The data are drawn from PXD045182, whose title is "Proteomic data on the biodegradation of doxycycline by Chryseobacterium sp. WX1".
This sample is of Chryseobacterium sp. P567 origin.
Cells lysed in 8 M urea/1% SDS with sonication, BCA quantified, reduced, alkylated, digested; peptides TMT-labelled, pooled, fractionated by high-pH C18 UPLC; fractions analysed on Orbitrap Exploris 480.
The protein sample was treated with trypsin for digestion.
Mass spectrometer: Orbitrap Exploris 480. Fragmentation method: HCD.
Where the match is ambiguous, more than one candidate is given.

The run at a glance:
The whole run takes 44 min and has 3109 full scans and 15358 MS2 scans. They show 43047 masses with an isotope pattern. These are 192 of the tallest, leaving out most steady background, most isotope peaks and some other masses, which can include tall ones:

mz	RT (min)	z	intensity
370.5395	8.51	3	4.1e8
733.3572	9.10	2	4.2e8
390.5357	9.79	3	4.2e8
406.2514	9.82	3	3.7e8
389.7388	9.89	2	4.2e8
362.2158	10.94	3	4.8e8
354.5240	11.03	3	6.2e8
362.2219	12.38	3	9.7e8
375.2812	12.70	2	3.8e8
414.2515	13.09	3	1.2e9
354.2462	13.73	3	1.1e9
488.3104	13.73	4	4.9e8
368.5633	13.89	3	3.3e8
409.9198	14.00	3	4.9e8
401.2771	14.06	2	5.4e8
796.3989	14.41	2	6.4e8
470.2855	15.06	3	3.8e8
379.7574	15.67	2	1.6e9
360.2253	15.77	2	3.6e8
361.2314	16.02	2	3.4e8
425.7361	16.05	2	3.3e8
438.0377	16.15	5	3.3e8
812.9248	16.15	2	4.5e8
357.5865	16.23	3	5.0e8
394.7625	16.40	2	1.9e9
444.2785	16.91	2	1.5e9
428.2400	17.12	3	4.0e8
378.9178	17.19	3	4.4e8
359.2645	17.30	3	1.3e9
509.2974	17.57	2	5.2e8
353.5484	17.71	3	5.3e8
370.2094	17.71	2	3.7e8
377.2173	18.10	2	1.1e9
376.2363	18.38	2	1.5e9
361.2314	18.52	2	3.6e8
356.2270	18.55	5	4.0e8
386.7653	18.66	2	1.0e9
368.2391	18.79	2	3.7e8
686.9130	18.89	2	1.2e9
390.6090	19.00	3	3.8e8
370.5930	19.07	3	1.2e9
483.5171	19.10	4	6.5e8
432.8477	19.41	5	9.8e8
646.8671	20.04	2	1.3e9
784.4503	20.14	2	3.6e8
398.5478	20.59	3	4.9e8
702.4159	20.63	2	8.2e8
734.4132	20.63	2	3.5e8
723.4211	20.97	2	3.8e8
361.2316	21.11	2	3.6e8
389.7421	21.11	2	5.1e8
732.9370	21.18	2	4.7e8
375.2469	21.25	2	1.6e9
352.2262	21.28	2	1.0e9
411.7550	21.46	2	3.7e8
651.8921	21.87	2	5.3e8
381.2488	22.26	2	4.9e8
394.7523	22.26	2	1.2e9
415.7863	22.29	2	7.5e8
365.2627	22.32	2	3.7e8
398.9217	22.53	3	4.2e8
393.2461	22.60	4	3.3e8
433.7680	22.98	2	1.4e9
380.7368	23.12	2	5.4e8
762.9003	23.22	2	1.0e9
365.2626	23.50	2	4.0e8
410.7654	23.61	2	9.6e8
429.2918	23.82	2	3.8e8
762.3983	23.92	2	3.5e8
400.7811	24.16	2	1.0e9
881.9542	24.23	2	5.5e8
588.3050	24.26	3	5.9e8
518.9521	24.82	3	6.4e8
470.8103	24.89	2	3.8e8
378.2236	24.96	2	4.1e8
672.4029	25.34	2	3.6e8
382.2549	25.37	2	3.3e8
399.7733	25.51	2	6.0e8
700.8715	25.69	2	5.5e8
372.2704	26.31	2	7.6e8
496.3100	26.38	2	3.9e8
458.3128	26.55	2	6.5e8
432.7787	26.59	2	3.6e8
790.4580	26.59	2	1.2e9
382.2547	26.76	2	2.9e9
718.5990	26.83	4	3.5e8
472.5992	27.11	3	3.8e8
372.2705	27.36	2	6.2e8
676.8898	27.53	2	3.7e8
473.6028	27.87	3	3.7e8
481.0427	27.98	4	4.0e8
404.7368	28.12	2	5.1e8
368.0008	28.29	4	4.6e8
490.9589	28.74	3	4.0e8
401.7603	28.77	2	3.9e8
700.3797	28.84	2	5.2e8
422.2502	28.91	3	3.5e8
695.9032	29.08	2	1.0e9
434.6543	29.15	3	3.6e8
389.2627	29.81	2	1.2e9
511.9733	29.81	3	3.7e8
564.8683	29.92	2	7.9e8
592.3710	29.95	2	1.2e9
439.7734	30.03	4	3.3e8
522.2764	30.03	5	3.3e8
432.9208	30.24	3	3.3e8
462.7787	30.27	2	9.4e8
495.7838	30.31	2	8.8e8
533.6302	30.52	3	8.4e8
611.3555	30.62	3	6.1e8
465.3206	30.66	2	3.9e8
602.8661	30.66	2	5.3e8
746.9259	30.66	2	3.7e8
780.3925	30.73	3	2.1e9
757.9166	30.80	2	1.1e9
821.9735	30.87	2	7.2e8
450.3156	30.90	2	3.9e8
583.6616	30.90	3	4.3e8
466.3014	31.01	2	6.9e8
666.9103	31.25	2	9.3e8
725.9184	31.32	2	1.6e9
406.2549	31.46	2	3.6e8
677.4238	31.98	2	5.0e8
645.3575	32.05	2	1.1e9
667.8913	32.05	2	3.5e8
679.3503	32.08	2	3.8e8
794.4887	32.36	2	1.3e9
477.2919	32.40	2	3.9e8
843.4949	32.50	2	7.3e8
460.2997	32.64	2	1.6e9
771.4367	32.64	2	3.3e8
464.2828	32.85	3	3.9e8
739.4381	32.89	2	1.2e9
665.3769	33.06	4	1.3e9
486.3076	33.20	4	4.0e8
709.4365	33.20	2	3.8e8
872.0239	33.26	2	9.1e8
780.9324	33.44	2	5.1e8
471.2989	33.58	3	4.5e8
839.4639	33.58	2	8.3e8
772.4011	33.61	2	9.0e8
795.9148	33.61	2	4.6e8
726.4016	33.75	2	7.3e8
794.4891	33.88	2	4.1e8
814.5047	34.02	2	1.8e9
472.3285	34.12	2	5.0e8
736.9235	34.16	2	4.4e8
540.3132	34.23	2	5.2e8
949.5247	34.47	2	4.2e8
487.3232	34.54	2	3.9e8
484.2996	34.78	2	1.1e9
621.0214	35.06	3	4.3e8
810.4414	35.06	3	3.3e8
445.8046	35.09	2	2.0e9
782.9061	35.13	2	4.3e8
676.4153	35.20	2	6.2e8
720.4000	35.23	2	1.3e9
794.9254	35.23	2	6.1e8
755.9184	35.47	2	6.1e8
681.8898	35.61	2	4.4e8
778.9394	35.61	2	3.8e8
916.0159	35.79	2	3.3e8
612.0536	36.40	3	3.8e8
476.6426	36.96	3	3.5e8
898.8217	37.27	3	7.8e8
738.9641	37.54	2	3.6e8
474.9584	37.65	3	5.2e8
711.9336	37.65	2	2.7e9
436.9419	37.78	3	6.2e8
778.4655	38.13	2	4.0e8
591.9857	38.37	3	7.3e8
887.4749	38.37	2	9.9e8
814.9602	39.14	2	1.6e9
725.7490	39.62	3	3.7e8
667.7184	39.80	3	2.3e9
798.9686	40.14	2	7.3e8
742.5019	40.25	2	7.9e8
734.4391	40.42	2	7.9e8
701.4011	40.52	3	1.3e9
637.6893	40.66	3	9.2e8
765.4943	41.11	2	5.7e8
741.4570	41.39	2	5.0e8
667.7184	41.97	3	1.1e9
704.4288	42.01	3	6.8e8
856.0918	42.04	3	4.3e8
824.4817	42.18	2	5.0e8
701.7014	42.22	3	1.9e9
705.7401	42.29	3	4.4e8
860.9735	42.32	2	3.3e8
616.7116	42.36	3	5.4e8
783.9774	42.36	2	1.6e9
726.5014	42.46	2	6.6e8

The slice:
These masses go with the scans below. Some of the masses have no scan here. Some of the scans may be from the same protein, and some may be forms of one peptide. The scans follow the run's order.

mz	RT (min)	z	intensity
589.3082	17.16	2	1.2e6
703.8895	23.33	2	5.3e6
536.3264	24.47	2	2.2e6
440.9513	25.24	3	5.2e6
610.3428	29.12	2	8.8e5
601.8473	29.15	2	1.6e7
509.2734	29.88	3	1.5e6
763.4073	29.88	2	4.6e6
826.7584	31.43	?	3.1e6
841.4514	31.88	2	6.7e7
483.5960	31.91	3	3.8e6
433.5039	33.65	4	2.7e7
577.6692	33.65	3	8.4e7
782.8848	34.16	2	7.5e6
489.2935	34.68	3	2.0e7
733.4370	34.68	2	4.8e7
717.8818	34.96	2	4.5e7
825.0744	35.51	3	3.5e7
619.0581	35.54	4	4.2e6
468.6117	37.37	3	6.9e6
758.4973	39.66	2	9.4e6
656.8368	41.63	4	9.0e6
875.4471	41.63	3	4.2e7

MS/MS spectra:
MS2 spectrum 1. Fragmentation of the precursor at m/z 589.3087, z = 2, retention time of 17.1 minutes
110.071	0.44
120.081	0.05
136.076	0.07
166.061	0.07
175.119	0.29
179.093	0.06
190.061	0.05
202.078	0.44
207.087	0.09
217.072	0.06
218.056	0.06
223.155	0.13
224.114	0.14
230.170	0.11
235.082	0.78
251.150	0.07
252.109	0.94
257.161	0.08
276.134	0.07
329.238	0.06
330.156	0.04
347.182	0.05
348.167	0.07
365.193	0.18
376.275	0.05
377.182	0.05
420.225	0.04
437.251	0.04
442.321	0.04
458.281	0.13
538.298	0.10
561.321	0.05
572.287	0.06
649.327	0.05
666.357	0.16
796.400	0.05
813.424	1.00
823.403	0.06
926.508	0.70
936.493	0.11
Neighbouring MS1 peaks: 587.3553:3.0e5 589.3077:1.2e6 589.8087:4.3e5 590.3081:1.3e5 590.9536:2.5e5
Peak labels:
- y1, 175.12
- y3, 437.25
- y4, 538.30
- y5, 666.36
- y6, 813.42
- y7, 926.51
- b2, 252.11
- b3, 365.19
- y2-NH3, 257.16
- y3-NH3, 420.23
- y5-NH3, 649.33
- y6-NH3, 796.40
- b2-NH3, 235.08
- b3-H2O, 347.18
- b3-NH3, 348.17
- a2, 224.11
- internal HI-CO, 223.16
- internal HI, 251.15
- internal FQ, 276.13
- internal FQT, 377.18
- imm(H), 110.07
- imm(F), 120.08
- imm(Y), 136.08
First choice: NHIFQTYVR [confident, 99%]
Source protein: TonB-dependent siderophore receptor (EU348_19685, A0A411DSC4, Chryseobacterium indologenes)

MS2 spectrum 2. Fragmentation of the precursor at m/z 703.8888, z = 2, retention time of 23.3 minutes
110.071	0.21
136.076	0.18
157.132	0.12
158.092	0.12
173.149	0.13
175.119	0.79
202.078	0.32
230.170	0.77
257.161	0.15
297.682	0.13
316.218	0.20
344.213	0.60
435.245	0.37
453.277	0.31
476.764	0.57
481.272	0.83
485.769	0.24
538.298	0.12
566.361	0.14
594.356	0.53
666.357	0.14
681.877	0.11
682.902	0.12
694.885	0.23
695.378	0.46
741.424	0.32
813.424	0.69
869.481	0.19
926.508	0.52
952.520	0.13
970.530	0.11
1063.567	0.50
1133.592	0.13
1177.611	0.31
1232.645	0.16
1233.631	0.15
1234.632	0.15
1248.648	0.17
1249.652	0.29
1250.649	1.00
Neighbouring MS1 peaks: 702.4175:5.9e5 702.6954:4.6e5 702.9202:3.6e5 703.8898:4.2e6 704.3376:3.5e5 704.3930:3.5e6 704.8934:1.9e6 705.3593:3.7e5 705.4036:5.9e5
Against scan 1, the neutral mass is about 229.16 Da heavier. Shared peaks include scan 1's y1, y4, y5, y6 and y7. Moved by the same mass: that scan's b2 to 481.27, b3 to 594.36.
Peak labels:
- y1, 175.12
- y4, 538.30
- y5, 666.36
- y6, 813.42
- y7, 926.51
- y8, 1063.57
- b1, 344.21
- b2, 481.27
- b3, 594.36
- b4, 741.42
- b5, 869.48
- b5^2+, 435.25
- b6, 970.53
- b6^2+, 485.77
- b7, 1133.59
- y1-NH3, 158.09
- y2-NH3, 257.16
- b6-H2O, 952.52
- b6-H2O^2+, 476.76
- a1, 316.22
- a2, 453.28
- a3, 566.36
- precursor-H2O^2+, 694.89
- precursor-NH3^2+, 695.38
- imm(H), 110.07
- imm(Y), 136.08
- intact tag, 230.17
First choice: [+229.1629]-NHIFQTYVR [confident, 99%]
Source protein: TonB-dependent siderophore receptor (EU348_19685, A0A411DSC4, Chryseobacterium indologenes)

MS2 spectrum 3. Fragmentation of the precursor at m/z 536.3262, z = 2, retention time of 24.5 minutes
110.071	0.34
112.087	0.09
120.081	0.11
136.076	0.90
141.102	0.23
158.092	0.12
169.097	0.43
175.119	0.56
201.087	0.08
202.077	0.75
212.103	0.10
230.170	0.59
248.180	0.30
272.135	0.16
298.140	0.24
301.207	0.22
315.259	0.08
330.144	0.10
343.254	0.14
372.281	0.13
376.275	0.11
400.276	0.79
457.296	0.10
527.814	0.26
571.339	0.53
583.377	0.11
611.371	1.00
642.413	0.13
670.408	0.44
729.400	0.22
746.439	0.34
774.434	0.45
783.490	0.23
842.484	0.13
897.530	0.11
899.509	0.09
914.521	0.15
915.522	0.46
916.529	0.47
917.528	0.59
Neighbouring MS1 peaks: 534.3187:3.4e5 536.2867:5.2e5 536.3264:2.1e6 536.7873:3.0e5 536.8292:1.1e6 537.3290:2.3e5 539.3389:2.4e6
Peak labels:
- y1, 175.12
- y6, 729.40
- b1, 343.25
- b2, 457.30
- b3, 571.34
- b4, 670.41
- b5, 783.49
- b6, 897.53
- y1-NH3, 158.09
- y2-NH3, 272.14
- a1, 315.26
- a4, 642.41
- precursor-NH3^2+, 527.81
- imm(R-NH3), 112.09
- intact tag, 230.17
First choice: [+229.1629]-LNNVLNR [confident, 99%]
Source protein: TonB-dependent siderophore receptor (EU348_19685, A0A411DSC4, Chryseobacterium indologenes)

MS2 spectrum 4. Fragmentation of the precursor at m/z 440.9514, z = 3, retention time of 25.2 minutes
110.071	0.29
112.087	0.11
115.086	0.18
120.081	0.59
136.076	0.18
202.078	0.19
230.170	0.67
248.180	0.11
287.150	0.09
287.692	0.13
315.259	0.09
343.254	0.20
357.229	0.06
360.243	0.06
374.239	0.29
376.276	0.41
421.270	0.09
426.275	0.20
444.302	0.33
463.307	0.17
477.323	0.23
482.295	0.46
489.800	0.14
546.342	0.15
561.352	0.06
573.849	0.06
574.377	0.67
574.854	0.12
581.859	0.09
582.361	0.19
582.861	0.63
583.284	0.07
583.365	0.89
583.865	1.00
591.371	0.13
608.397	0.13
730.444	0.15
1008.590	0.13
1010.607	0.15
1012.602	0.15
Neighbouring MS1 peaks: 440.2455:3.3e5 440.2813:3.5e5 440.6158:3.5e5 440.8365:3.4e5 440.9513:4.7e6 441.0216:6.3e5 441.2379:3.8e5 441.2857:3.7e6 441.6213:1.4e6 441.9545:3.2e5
Peak labels:
- y1, 376.28
- y2, 477.32
- y3, 574.38
- y3^2+, 287.69
- y6^2+, 489.80
- b1, 343.25
- b2, 444.30
- b3, 591.37
- b4^2+, 374.24
- y4-NH3^2+, 357.23
- b4-NH3, 730.44
- a1, 315.26
- imm(R-NH3), 112.09
- imm(F), 120.08
- intact tag, 230.17
First choice: [+229.1629]-ITFRPTK[+229.1629] [confident, 99%]
Source protein: TonB-dependent siderophore receptor (EU348_19685, A0A411DSC4, Chryseobacterium indologenes)

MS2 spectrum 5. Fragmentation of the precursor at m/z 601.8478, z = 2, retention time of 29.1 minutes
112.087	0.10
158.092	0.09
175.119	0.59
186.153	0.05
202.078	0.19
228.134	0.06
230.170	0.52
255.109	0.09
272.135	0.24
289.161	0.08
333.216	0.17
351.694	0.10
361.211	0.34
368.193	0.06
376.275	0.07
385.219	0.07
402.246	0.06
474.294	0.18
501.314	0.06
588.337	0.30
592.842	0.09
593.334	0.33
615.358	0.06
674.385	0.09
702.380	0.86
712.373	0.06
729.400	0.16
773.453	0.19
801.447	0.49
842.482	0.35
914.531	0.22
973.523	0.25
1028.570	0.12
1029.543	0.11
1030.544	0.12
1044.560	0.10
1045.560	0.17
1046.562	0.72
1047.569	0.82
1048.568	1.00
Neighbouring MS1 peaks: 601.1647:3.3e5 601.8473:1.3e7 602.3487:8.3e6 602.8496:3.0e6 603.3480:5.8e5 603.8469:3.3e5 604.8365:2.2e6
Relative to scan 3, the neutral mass is about 131.04 Da heavier. Shared peaks include scan 3's y1 and y6. Moved by the same mass: that scan's b1 to 474.29 (b2 here), b2 to 588.34 (b3 here), b3 to 702.38 (b4 here), b4 to 801.45 (b5 here), b5 to 914.53 (b6 here).
Peak labels:
- y1, 175.12
- y2, 289.16
- y3, 402.25
- y4, 501.31
- y5, 615.36
- y6, 729.40
- y7, 842.48
- b1, 361.21
- b2, 474.29
- b3, 588.34
- b4, 702.38
- b5, 801.45
- b6, 914.53
- b7, 1028.57
- y1-NH3, 158.09
- y2-NH3, 272.14
- y3-NH3, 385.22
- y6-NH3, 712.37
- a1, 333.22
- a4, 674.39
- a5, 773.45
- precursor-H2O^2+, 592.84
- precursor-NH3^2+, 593.33
- internal LN, 228.13
- imm(R-NH3), 112.09
- intact tag, 230.17
First choice: [+229.1629]-MLNNVLNR [confident, 99%]
Source protein: TonB-dependent siderophore receptor (EU348_19685, A0A411DSC4, Chryseobacterium indologenes)

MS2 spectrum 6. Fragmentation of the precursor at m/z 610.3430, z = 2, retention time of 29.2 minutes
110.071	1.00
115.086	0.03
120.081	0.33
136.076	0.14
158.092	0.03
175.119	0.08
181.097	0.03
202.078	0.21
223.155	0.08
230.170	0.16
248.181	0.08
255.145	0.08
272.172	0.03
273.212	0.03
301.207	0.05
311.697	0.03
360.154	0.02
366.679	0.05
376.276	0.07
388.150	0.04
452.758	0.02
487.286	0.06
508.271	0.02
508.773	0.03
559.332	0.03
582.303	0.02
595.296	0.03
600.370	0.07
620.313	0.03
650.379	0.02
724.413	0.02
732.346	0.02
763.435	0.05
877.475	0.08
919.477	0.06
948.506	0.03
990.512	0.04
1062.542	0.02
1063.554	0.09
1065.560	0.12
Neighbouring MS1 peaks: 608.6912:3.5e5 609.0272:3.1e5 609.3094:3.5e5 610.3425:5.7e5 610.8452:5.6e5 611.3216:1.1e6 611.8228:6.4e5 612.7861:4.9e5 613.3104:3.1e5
Peak labels:
- y1, 175.12
- y2, 272.17
- y5, 620.31
- y7, 919.48
- b1, 301.21
- b2, 487.29
- b3, 600.37
- b4, 763.44
- b5, 877.48
- b6, 948.51
- y1-NH3, 158.09
- y2-NH3, 255.15
- a1, 273.21
- imm(Y), 136.08
- intact tag, 230.17
First choice: [+229.1629]-AWIYNAPR [confident, 99%]
Source protein: TonB-dependent siderophore receptor (EU348_19685, A0A411DSC4, Chryseobacterium indologenes)

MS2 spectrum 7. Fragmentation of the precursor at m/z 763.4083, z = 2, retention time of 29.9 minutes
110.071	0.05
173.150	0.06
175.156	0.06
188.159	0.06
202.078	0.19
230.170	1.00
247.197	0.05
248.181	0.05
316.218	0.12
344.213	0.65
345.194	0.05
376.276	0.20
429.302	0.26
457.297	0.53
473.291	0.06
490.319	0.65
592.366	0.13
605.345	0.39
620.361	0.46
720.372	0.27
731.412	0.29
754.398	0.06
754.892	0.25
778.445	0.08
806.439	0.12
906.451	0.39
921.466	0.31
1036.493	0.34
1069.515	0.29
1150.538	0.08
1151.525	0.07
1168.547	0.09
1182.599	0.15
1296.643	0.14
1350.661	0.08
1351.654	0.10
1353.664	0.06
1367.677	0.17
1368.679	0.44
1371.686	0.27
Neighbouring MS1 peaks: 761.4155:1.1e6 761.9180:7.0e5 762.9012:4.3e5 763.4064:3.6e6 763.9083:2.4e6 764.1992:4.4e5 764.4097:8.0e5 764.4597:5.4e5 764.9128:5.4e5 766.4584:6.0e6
Peak labels:
- y1, 376.28
- y2, 490.32
- y3, 605.35
- y4, 720.37
- y5, 906.45
- y6, 1069.52
- y7, 1182.60
- b1, 344.21
- b2, 457.30
- b3, 620.36
- b4, 806.44
- b5, 921.47
- b6, 1036.49
- b7, 1150.54
- y2-NH3, 473.29
- a1, 316.22
- a2, 429.30
- a3, 592.37
- a4, 778.45
- precursor-H2O^2+, 754.40
- precursor-NH3^2+, 754.89
- intact tag, 230.17
First choice: [+229.1629]-NLYWDDNK[+229.1629] [confident, 99%]
Source protein: Alpha/beta fold hydrolase (EU348_03725, A0A411DIY7, Chryseobacterium indologenes)

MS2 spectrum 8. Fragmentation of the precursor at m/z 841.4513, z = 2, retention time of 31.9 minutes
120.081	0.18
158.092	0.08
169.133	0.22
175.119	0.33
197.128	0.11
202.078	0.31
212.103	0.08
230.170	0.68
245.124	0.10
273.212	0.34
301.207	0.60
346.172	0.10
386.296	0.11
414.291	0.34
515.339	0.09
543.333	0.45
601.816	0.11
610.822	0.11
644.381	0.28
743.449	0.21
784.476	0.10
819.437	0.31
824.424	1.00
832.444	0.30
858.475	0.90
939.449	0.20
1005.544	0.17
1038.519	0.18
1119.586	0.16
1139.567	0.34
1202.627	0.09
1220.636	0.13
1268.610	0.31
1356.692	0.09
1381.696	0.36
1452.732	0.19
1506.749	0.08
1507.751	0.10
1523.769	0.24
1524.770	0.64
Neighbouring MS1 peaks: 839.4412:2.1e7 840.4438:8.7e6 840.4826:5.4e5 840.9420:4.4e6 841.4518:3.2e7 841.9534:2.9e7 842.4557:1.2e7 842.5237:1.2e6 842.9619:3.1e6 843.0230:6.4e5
Peak labels:
- y1, 175.12
- y7, 824.42
- y8, 939.45
- y9, 1038.52
- y10, 1139.57
- y11, 1268.61
- y12, 1381.70
- b1, 301.21
- b2, 414.29
- b3, 543.33
- b4, 644.38
- b5, 743.45
- b6, 858.48
- b7, 1005.54
- b8, 1119.59
- b9, 1220.64
- y1-NH3, 158.09
- y2-NH3, 245.12
- y3-NH3, 346.17
- b9-H2O, 1202.63
- a1, 273.21
- a2, 386.30
- a3, 515.34
- precursor-H2O^2+, 832.44
- imm(F), 120.08
- intact tag, 230.17
First choice: [+229.1629]-ALETVDFNTVTSR [confident, 99%]
Source protein: Alpha/beta fold hydrolase (EU348_03725, A0A411DIY7, Chryseobacterium indologenes)

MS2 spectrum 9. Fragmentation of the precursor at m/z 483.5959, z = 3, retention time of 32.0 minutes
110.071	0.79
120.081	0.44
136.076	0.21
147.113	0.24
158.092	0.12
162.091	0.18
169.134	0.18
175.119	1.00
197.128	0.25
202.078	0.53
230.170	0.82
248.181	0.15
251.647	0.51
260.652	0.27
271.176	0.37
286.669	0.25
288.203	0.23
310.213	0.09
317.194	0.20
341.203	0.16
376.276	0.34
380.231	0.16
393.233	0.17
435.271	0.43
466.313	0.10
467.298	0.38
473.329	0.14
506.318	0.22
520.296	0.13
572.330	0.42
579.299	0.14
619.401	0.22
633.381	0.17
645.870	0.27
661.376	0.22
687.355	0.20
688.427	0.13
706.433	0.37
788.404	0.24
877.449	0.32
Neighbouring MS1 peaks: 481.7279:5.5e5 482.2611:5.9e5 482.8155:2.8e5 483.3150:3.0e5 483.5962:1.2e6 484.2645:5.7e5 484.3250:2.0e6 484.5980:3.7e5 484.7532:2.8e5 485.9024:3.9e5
Peak labels: no assignments
First choice: no peptide assigned

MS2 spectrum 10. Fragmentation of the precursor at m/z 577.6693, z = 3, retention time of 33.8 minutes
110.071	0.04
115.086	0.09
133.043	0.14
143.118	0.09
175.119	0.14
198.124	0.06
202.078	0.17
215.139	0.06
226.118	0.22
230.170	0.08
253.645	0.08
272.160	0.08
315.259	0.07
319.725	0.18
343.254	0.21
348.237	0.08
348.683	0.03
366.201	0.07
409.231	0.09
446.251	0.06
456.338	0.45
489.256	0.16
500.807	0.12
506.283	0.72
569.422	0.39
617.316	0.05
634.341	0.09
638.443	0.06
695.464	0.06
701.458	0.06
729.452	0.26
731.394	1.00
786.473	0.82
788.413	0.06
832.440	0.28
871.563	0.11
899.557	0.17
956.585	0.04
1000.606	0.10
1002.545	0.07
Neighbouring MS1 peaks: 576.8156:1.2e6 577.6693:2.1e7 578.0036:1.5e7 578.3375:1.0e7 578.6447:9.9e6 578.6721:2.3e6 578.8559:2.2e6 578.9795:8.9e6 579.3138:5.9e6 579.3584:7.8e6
Peak labels:
- y1, 175.12
- y3, 409.23
- y4, 506.28
- y4^2+, 253.65
- y5, 634.34
- y6, 731.39
- y6^2+, 366.20
- y7, 832.44
- y9, 1002.55
- b1, 343.25
- b2, 456.34
- b3, 569.42
- b4, 729.45
- b5, 786.47
- b6, 899.56
- b7, 1000.61
- y4-NH3, 489.26
- y5-NH3, 617.32
- a1, 315.26
- a4, 701.46
- a6, 871.56
- internal PQ-CO, 198.12
- internal IT, 215.14
- internal PQ, 226.12
- internal GIT, 272.16
- imm(H), 110.07
- imm(C(cam)), 133.04
- intact tag, 230.17
First choice: [+229.1629]-IILC[+57.0215]GITPQPPHR [confident, 99%]
Source protein: TrmH family RNA methyltransferase (EG352_15250, A0A1Z3W6F1, Chryseobacterium indologenes)

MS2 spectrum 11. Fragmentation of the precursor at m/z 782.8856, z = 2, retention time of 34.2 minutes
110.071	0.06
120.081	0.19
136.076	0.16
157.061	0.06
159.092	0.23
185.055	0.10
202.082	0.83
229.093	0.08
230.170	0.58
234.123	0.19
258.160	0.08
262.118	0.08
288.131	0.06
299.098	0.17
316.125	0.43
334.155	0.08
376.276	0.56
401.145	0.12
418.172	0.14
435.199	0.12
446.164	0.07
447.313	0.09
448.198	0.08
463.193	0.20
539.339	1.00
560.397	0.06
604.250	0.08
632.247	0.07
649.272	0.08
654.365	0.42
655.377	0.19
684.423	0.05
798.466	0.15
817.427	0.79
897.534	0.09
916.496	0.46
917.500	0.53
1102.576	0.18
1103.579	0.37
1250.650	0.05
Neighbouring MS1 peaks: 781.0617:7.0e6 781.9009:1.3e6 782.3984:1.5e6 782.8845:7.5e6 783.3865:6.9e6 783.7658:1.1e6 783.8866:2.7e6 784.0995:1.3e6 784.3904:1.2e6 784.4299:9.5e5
Peak labels:
- y1, 376.28
- y2, 539.34
- y3, 654.37
- y4, 817.43
- y5, 916.50
- y6, 1102.58
- b2, 202.08
- b3, 316.13
- b4, 463.19
- b5, 649.27
- b2-NH3, 185.06
- b3-NH3, 299.10
- b4-NH3, 446.16
- b5-NH3, 632.25
- a3, 288.13
- a4, 435.20
- internal NN, 229.09
- internal NF-CO, 234.12
- internal NF, 262.12
- internal FW, 334.16
- internal NFW, 448.20
- imm(F), 120.08
- imm(Y), 136.08
- imm(W), 159.09
- intact tag, 230.17
- y5 isotope, 917.50
First choice: SNNFWVYDYK[+229.1629] [confident, 99%]
Source protein: T9SS type A sorting domain-containing protein (EU348_14810, A0A411DPX4, Chryseobacterium indologenes)

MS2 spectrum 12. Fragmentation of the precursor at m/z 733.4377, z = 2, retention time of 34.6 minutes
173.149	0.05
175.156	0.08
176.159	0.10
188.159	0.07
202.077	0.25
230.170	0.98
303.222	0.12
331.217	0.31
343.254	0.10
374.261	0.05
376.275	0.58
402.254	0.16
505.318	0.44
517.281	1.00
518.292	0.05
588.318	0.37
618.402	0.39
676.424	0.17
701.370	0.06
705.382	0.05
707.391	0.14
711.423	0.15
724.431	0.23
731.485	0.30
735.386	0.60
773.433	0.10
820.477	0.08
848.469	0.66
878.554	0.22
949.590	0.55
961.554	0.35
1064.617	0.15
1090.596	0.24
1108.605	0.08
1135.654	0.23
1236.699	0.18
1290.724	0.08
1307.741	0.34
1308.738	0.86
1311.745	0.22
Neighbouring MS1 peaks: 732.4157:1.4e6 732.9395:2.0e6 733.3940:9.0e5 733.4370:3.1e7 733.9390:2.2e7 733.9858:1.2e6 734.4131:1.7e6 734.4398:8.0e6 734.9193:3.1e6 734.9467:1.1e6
Peak labels:
- y1, 376.28
- y2, 505.32
- y3, 618.40
- y4, 731.49
- y5, 878.55
- y6, 949.59
- y7, 1064.62
- y8, 1135.65
- b1, 331.22
- b2, 402.25
- b3, 517.28
- b4, 588.32
- b5, 735.39
- b6, 848.47
- b7, 961.55
- b8, 1090.60
- a1, 303.22
- a2, 374.26
- a5, 707.39
- a6, 820.48
- precursor-H2O^2+, 724.43
- intact tag, 230.17
First choice: [+229.1629]-TADAFLIEK[+229.1629] [confident, 99%]
Source protein: TrmH family RNA methyltransferase (EG352_15250, A0A1Z3W6F1, Chryseobacterium indologenes)

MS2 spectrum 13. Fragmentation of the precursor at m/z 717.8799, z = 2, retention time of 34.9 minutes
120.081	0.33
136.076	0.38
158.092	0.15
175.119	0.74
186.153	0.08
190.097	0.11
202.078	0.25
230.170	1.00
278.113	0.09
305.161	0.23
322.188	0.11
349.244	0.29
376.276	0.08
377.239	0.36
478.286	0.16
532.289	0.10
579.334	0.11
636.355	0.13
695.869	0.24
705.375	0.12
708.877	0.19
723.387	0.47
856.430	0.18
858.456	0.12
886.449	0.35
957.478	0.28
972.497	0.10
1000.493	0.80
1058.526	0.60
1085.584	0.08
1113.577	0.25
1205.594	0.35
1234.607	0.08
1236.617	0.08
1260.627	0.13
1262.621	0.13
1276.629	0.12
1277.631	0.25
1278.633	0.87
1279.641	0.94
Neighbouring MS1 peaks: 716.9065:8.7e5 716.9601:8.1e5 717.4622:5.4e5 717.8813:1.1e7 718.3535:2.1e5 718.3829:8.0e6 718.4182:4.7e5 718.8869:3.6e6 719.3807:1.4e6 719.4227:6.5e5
Peak labels:
- y1, 175.12
- y2, 322.19
- y7, 856.43
- y8, 957.48
- y9, 1058.53
- b1, 377.24
- b2, 478.29
- b3, 579.33
- b4, 636.36
- b5, 723.39
- b6, 886.45
- b7, 1000.49
- b8, 1113.58
- y1-NH3, 158.09
- y2-NH3, 305.16
- y4-NH3, 532.29
- b5-H2O, 705.38
- a1, 349.24
- a6, 858.46
- a7, 972.50
- a8, 1085.58
- precursor-H2O^2+, 708.88
- internal YN, 278.11
- imm(F), 120.08
- imm(Y), 136.08
- intact tag, 230.17
First choice: [+229.1629]-FTTGSYNLFR [confident, 99%]
Source protein: TonB-dependent siderophore receptor (EU348_19685, A0A411DSC4, Chryseobacterium indologenes)

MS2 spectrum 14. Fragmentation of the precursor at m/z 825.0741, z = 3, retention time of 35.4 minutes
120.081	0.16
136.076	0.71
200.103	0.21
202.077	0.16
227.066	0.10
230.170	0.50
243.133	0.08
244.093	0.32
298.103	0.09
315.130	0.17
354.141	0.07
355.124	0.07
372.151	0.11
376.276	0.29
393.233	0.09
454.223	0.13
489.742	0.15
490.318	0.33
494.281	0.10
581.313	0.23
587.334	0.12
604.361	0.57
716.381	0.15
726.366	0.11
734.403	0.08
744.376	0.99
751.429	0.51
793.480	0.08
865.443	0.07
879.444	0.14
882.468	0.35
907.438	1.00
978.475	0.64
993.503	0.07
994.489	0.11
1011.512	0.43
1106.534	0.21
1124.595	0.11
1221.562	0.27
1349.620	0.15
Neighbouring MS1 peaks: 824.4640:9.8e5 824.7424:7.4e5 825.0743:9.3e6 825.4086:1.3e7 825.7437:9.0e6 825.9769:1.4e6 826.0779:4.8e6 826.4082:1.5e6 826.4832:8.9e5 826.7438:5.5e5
Peak labels:
- y1, 376.28
- y2, 490.32
- y3, 604.36
- y4, 751.43
- y5, 882.47
- y6, 1011.51
- y7, 1124.60
- b1, 393.23
- b2, 494.28
- b3, 581.31
- b4, 744.38
- b5, 907.44
- b6, 978.48
- b7, 1106.53
- b8, 1221.56
- b9, 1349.62
- y3-NH3, 587.33
- y4-NH3, 734.40
- y5-NH3, 865.44
- y6-H2O, 993.50
- y6-NH3, 994.49
- b4-H2O, 726.37
- a4, 716.38
- a5, 879.44
- internal AQ, 200.10
- internal IE, 243.13
- internal QD, 244.09
- internal AQD, 315.13
- internal QDQ, 372.15
- imm(F), 120.08
- imm(Y), 136.08
- intact tag, 230.17
First choice: [+229.1629]-YTSYYAQDQIEMFNNK[+229.1629] [confident, 99%]
Source protein: TonB-dependent siderophore receptor (EU348_19685, A0A411DSC4, Chryseobacterium indologenes)

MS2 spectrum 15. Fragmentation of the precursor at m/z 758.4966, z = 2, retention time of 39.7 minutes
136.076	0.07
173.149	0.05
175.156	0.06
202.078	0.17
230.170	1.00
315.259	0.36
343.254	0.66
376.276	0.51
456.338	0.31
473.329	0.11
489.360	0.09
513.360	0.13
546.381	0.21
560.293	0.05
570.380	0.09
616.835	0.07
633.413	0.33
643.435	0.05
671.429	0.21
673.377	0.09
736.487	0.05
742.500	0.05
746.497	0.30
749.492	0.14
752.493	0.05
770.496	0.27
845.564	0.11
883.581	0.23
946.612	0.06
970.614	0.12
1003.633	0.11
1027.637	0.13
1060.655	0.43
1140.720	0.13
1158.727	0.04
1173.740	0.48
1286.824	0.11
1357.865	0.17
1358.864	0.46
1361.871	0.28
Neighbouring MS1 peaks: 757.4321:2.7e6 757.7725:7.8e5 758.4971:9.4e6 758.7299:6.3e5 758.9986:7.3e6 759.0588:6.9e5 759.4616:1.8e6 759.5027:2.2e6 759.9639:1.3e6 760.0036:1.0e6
Peak labels:
- y1, 376.28
- y2, 489.36
- y3, 546.38
- y4, 633.41
- y5, 746.50
- y6, 845.56
- y7, 946.61
- y8, 1003.63
- y9, 1060.66
- y10, 1173.74
- b1, 343.25
- b2, 456.34
- b3, 513.36
- b4, 570.38
- b5, 671.43
- b6, 770.50
- b7, 883.58
- b8, 970.61
- b9, 1027.64
- b10, 1140.72
- b6-H2O, 752.49
- a1, 315.26
- a5, 643.44
- a6, 742.50
- precursor-H2O^2+, 749.49
- intact tag, 230.17
First choice: [+229.1629]-ILGGTVLSGIK[+229.1629] [confident, 99%]
Source protein: T9SS type A sorting domain-containing protein (EU348_14810, A0A411DPX4, Chryseobacterium indologenes)

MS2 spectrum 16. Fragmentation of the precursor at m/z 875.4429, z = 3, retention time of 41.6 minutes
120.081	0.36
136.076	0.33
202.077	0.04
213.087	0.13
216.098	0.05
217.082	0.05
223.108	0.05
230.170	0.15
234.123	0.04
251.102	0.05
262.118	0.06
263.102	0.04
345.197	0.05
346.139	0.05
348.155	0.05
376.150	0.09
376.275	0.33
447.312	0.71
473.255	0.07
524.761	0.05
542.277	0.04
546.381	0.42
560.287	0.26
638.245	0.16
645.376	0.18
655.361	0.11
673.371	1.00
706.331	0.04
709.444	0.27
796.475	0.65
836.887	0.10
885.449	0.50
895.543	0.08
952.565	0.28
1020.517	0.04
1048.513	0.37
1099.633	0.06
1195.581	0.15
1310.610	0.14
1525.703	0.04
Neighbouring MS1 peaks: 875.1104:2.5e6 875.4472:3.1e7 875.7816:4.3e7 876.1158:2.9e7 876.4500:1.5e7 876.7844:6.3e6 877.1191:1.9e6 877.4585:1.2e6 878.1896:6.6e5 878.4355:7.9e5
Peak labels:
- y1, 376.28
- y2, 447.31
- y3, 546.38
- y4, 709.44
- y5, 796.48
- y6, 895.54
- y7, 952.57
- y8, 1099.63
- b1, 345.20
- b2, 473.26
- b3, 560.29
- b4, 673.37
- b6, 885.45
- b7, 1048.51
- b8, 1195.58
- b9, 1310.61
- b11, 1525.70
- b3-H2O, 542.28
- b4-H2O, 655.36
- a4, 645.38
- a7, 1020.52
- internal PD, 213.09
- internal QS, 216.10
- internal DT, 217.08
- internal SY-CO, 223.11
- internal NF-CO, 234.12
- internal SY, 251.10
- internal NF, 262.12
- internal FD, 263.10
- internal PDY, 376.15
- internal PDYFD, 638.25
- imm(F), 120.08
- imm(Y), 136.08
- intact tag, 230.17
First choice: [+229.1629]-DQSLPDYFDTNFGVSYVAK[+229.1629] [fairly confident, 90%]
Source protein: TonB-dependent siderophore receptor (EU348_19685, A0A411DSC4, Chryseobacterium indologenes)

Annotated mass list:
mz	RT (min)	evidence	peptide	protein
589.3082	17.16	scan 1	NHIFQTYVR	TonB-dependent siderophore receptor (A0A411DSC4)
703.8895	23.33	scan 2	[+229.1629]-NHIFQTYVR	TonB-dependent siderophore receptor (A0A411DSC4)
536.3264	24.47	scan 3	[+229.1629]-LNNVLNR	TonB-dependent siderophore receptor (A0A411DSC4)
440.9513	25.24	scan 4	[+229.1629]-ITFRPTK[+229.1629]	TonB-dependent siderophore receptor (A0A411DSC4)
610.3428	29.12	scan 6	[+229.1629]-AWIYNAPR	TonB-dependent siderophore receptor (A0A411DSC4)
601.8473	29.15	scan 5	[+229.1629]-MLNNVLNR	TonB-dependent siderophore receptor (A0A411DSC4)
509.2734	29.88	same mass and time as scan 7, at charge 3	[+229.1629]-NLYWDDNK[+229.1629]	Alpha/beta fold hydrolase (A0A411DIY7)
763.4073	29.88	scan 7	[+229.1629]-NLYWDDNK[+229.1629]	Alpha/beta fold hydrolase (A0A411DIY7)
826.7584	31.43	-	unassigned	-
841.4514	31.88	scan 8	[+229.1629]-ALETVDFNTVTSR	Alpha/beta fold hydrolase (A0A411DIY7)
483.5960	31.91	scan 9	unassigned	-
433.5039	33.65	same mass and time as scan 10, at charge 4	[+229.1629]-IILC[+57.0215]GITPQPPHR	TrmH family RNA methyltransferase (A0A1Z3W6F1)
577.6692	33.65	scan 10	[+229.1629]-IILC[+57.0215]GITPQPPHR	TrmH family RNA methyltransferase (A0A1Z3W6F1)
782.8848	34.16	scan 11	SNNFWVYDYK[+229.1629]	T9SS type A sorting domain-containing protein (A0A411DPX4)
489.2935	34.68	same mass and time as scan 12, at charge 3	[+229.1629]-TADAFLIEK[+229.1629]	TrmH family RNA methyltransferase (A0A1Z3W6F1)
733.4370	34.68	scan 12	[+229.1629]-TADAFLIEK[+229.1629]	TrmH family RNA methyltransferase (A0A1Z3W6F1)
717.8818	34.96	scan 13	[+229.1629]-FTTGSYNLFR	TonB-dependent siderophore receptor (A0A411DSC4)
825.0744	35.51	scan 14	[+229.1629]-YTSYYAQDQIEMFNNK[+229.1629]	TonB-dependent siderophore receptor (A0A411DSC4)
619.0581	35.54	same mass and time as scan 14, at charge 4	[+229.1629]-YTSYYAQDQIEMFNNK[+229.1629]	TonB-dependent siderophore receptor (A0A411DSC4)
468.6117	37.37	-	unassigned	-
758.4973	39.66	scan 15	[+229.1629]-ILGGTVLSGIK[+229.1629]	T9SS type A sorting domain-containing protein (A0A411DPX4)
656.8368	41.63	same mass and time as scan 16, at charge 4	[+229.1629]-DQSLPDYFDTNFGVSYVAK[+229.1629]	TonB-dependent siderophore receptor (A0A411DSC4)
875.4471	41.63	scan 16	[+229.1629]-DQSLPDYFDTNFGVSYVAK[+229.1629]	TonB-dependent siderophore receptor (A0A411DSC4)

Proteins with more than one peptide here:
- Scans 1, 2, 3, 4, 5, 6, 13, 14 and 16: 8 peptides of TonB-dependent siderophore receptor (EU348_19685, A0A411DSC4, Chryseobacterium indologenes). These scans cover residues 174-183, 227-233, 340-348, 421-436, 655-673, 680-687 and 701-708 of its 718 residues.
- Scans 7 and 8: 2 peptides of Alpha/beta fold hydrolase (EU348_03725, A0A411DIY7, Chryseobacterium indologenes). These scans cover residues 128-140 and 163-170 of its 259 residues.
- Scans 10 and 12: 2 peptides of TrmH family RNA methyltransferase (EG352_15250, A0A1Z3W6F1, Chryseobacterium indologenes). These scans cover residues 45-66 of its 176 residues.
- Scans 11 and 15: 2 peptides of T9SS type A sorting domain-containing protein (EU348_14810, A0A411DPX4, Chryseobacterium indologenes). These scans cover residues 291-301 and 492-501 of its 750 residues.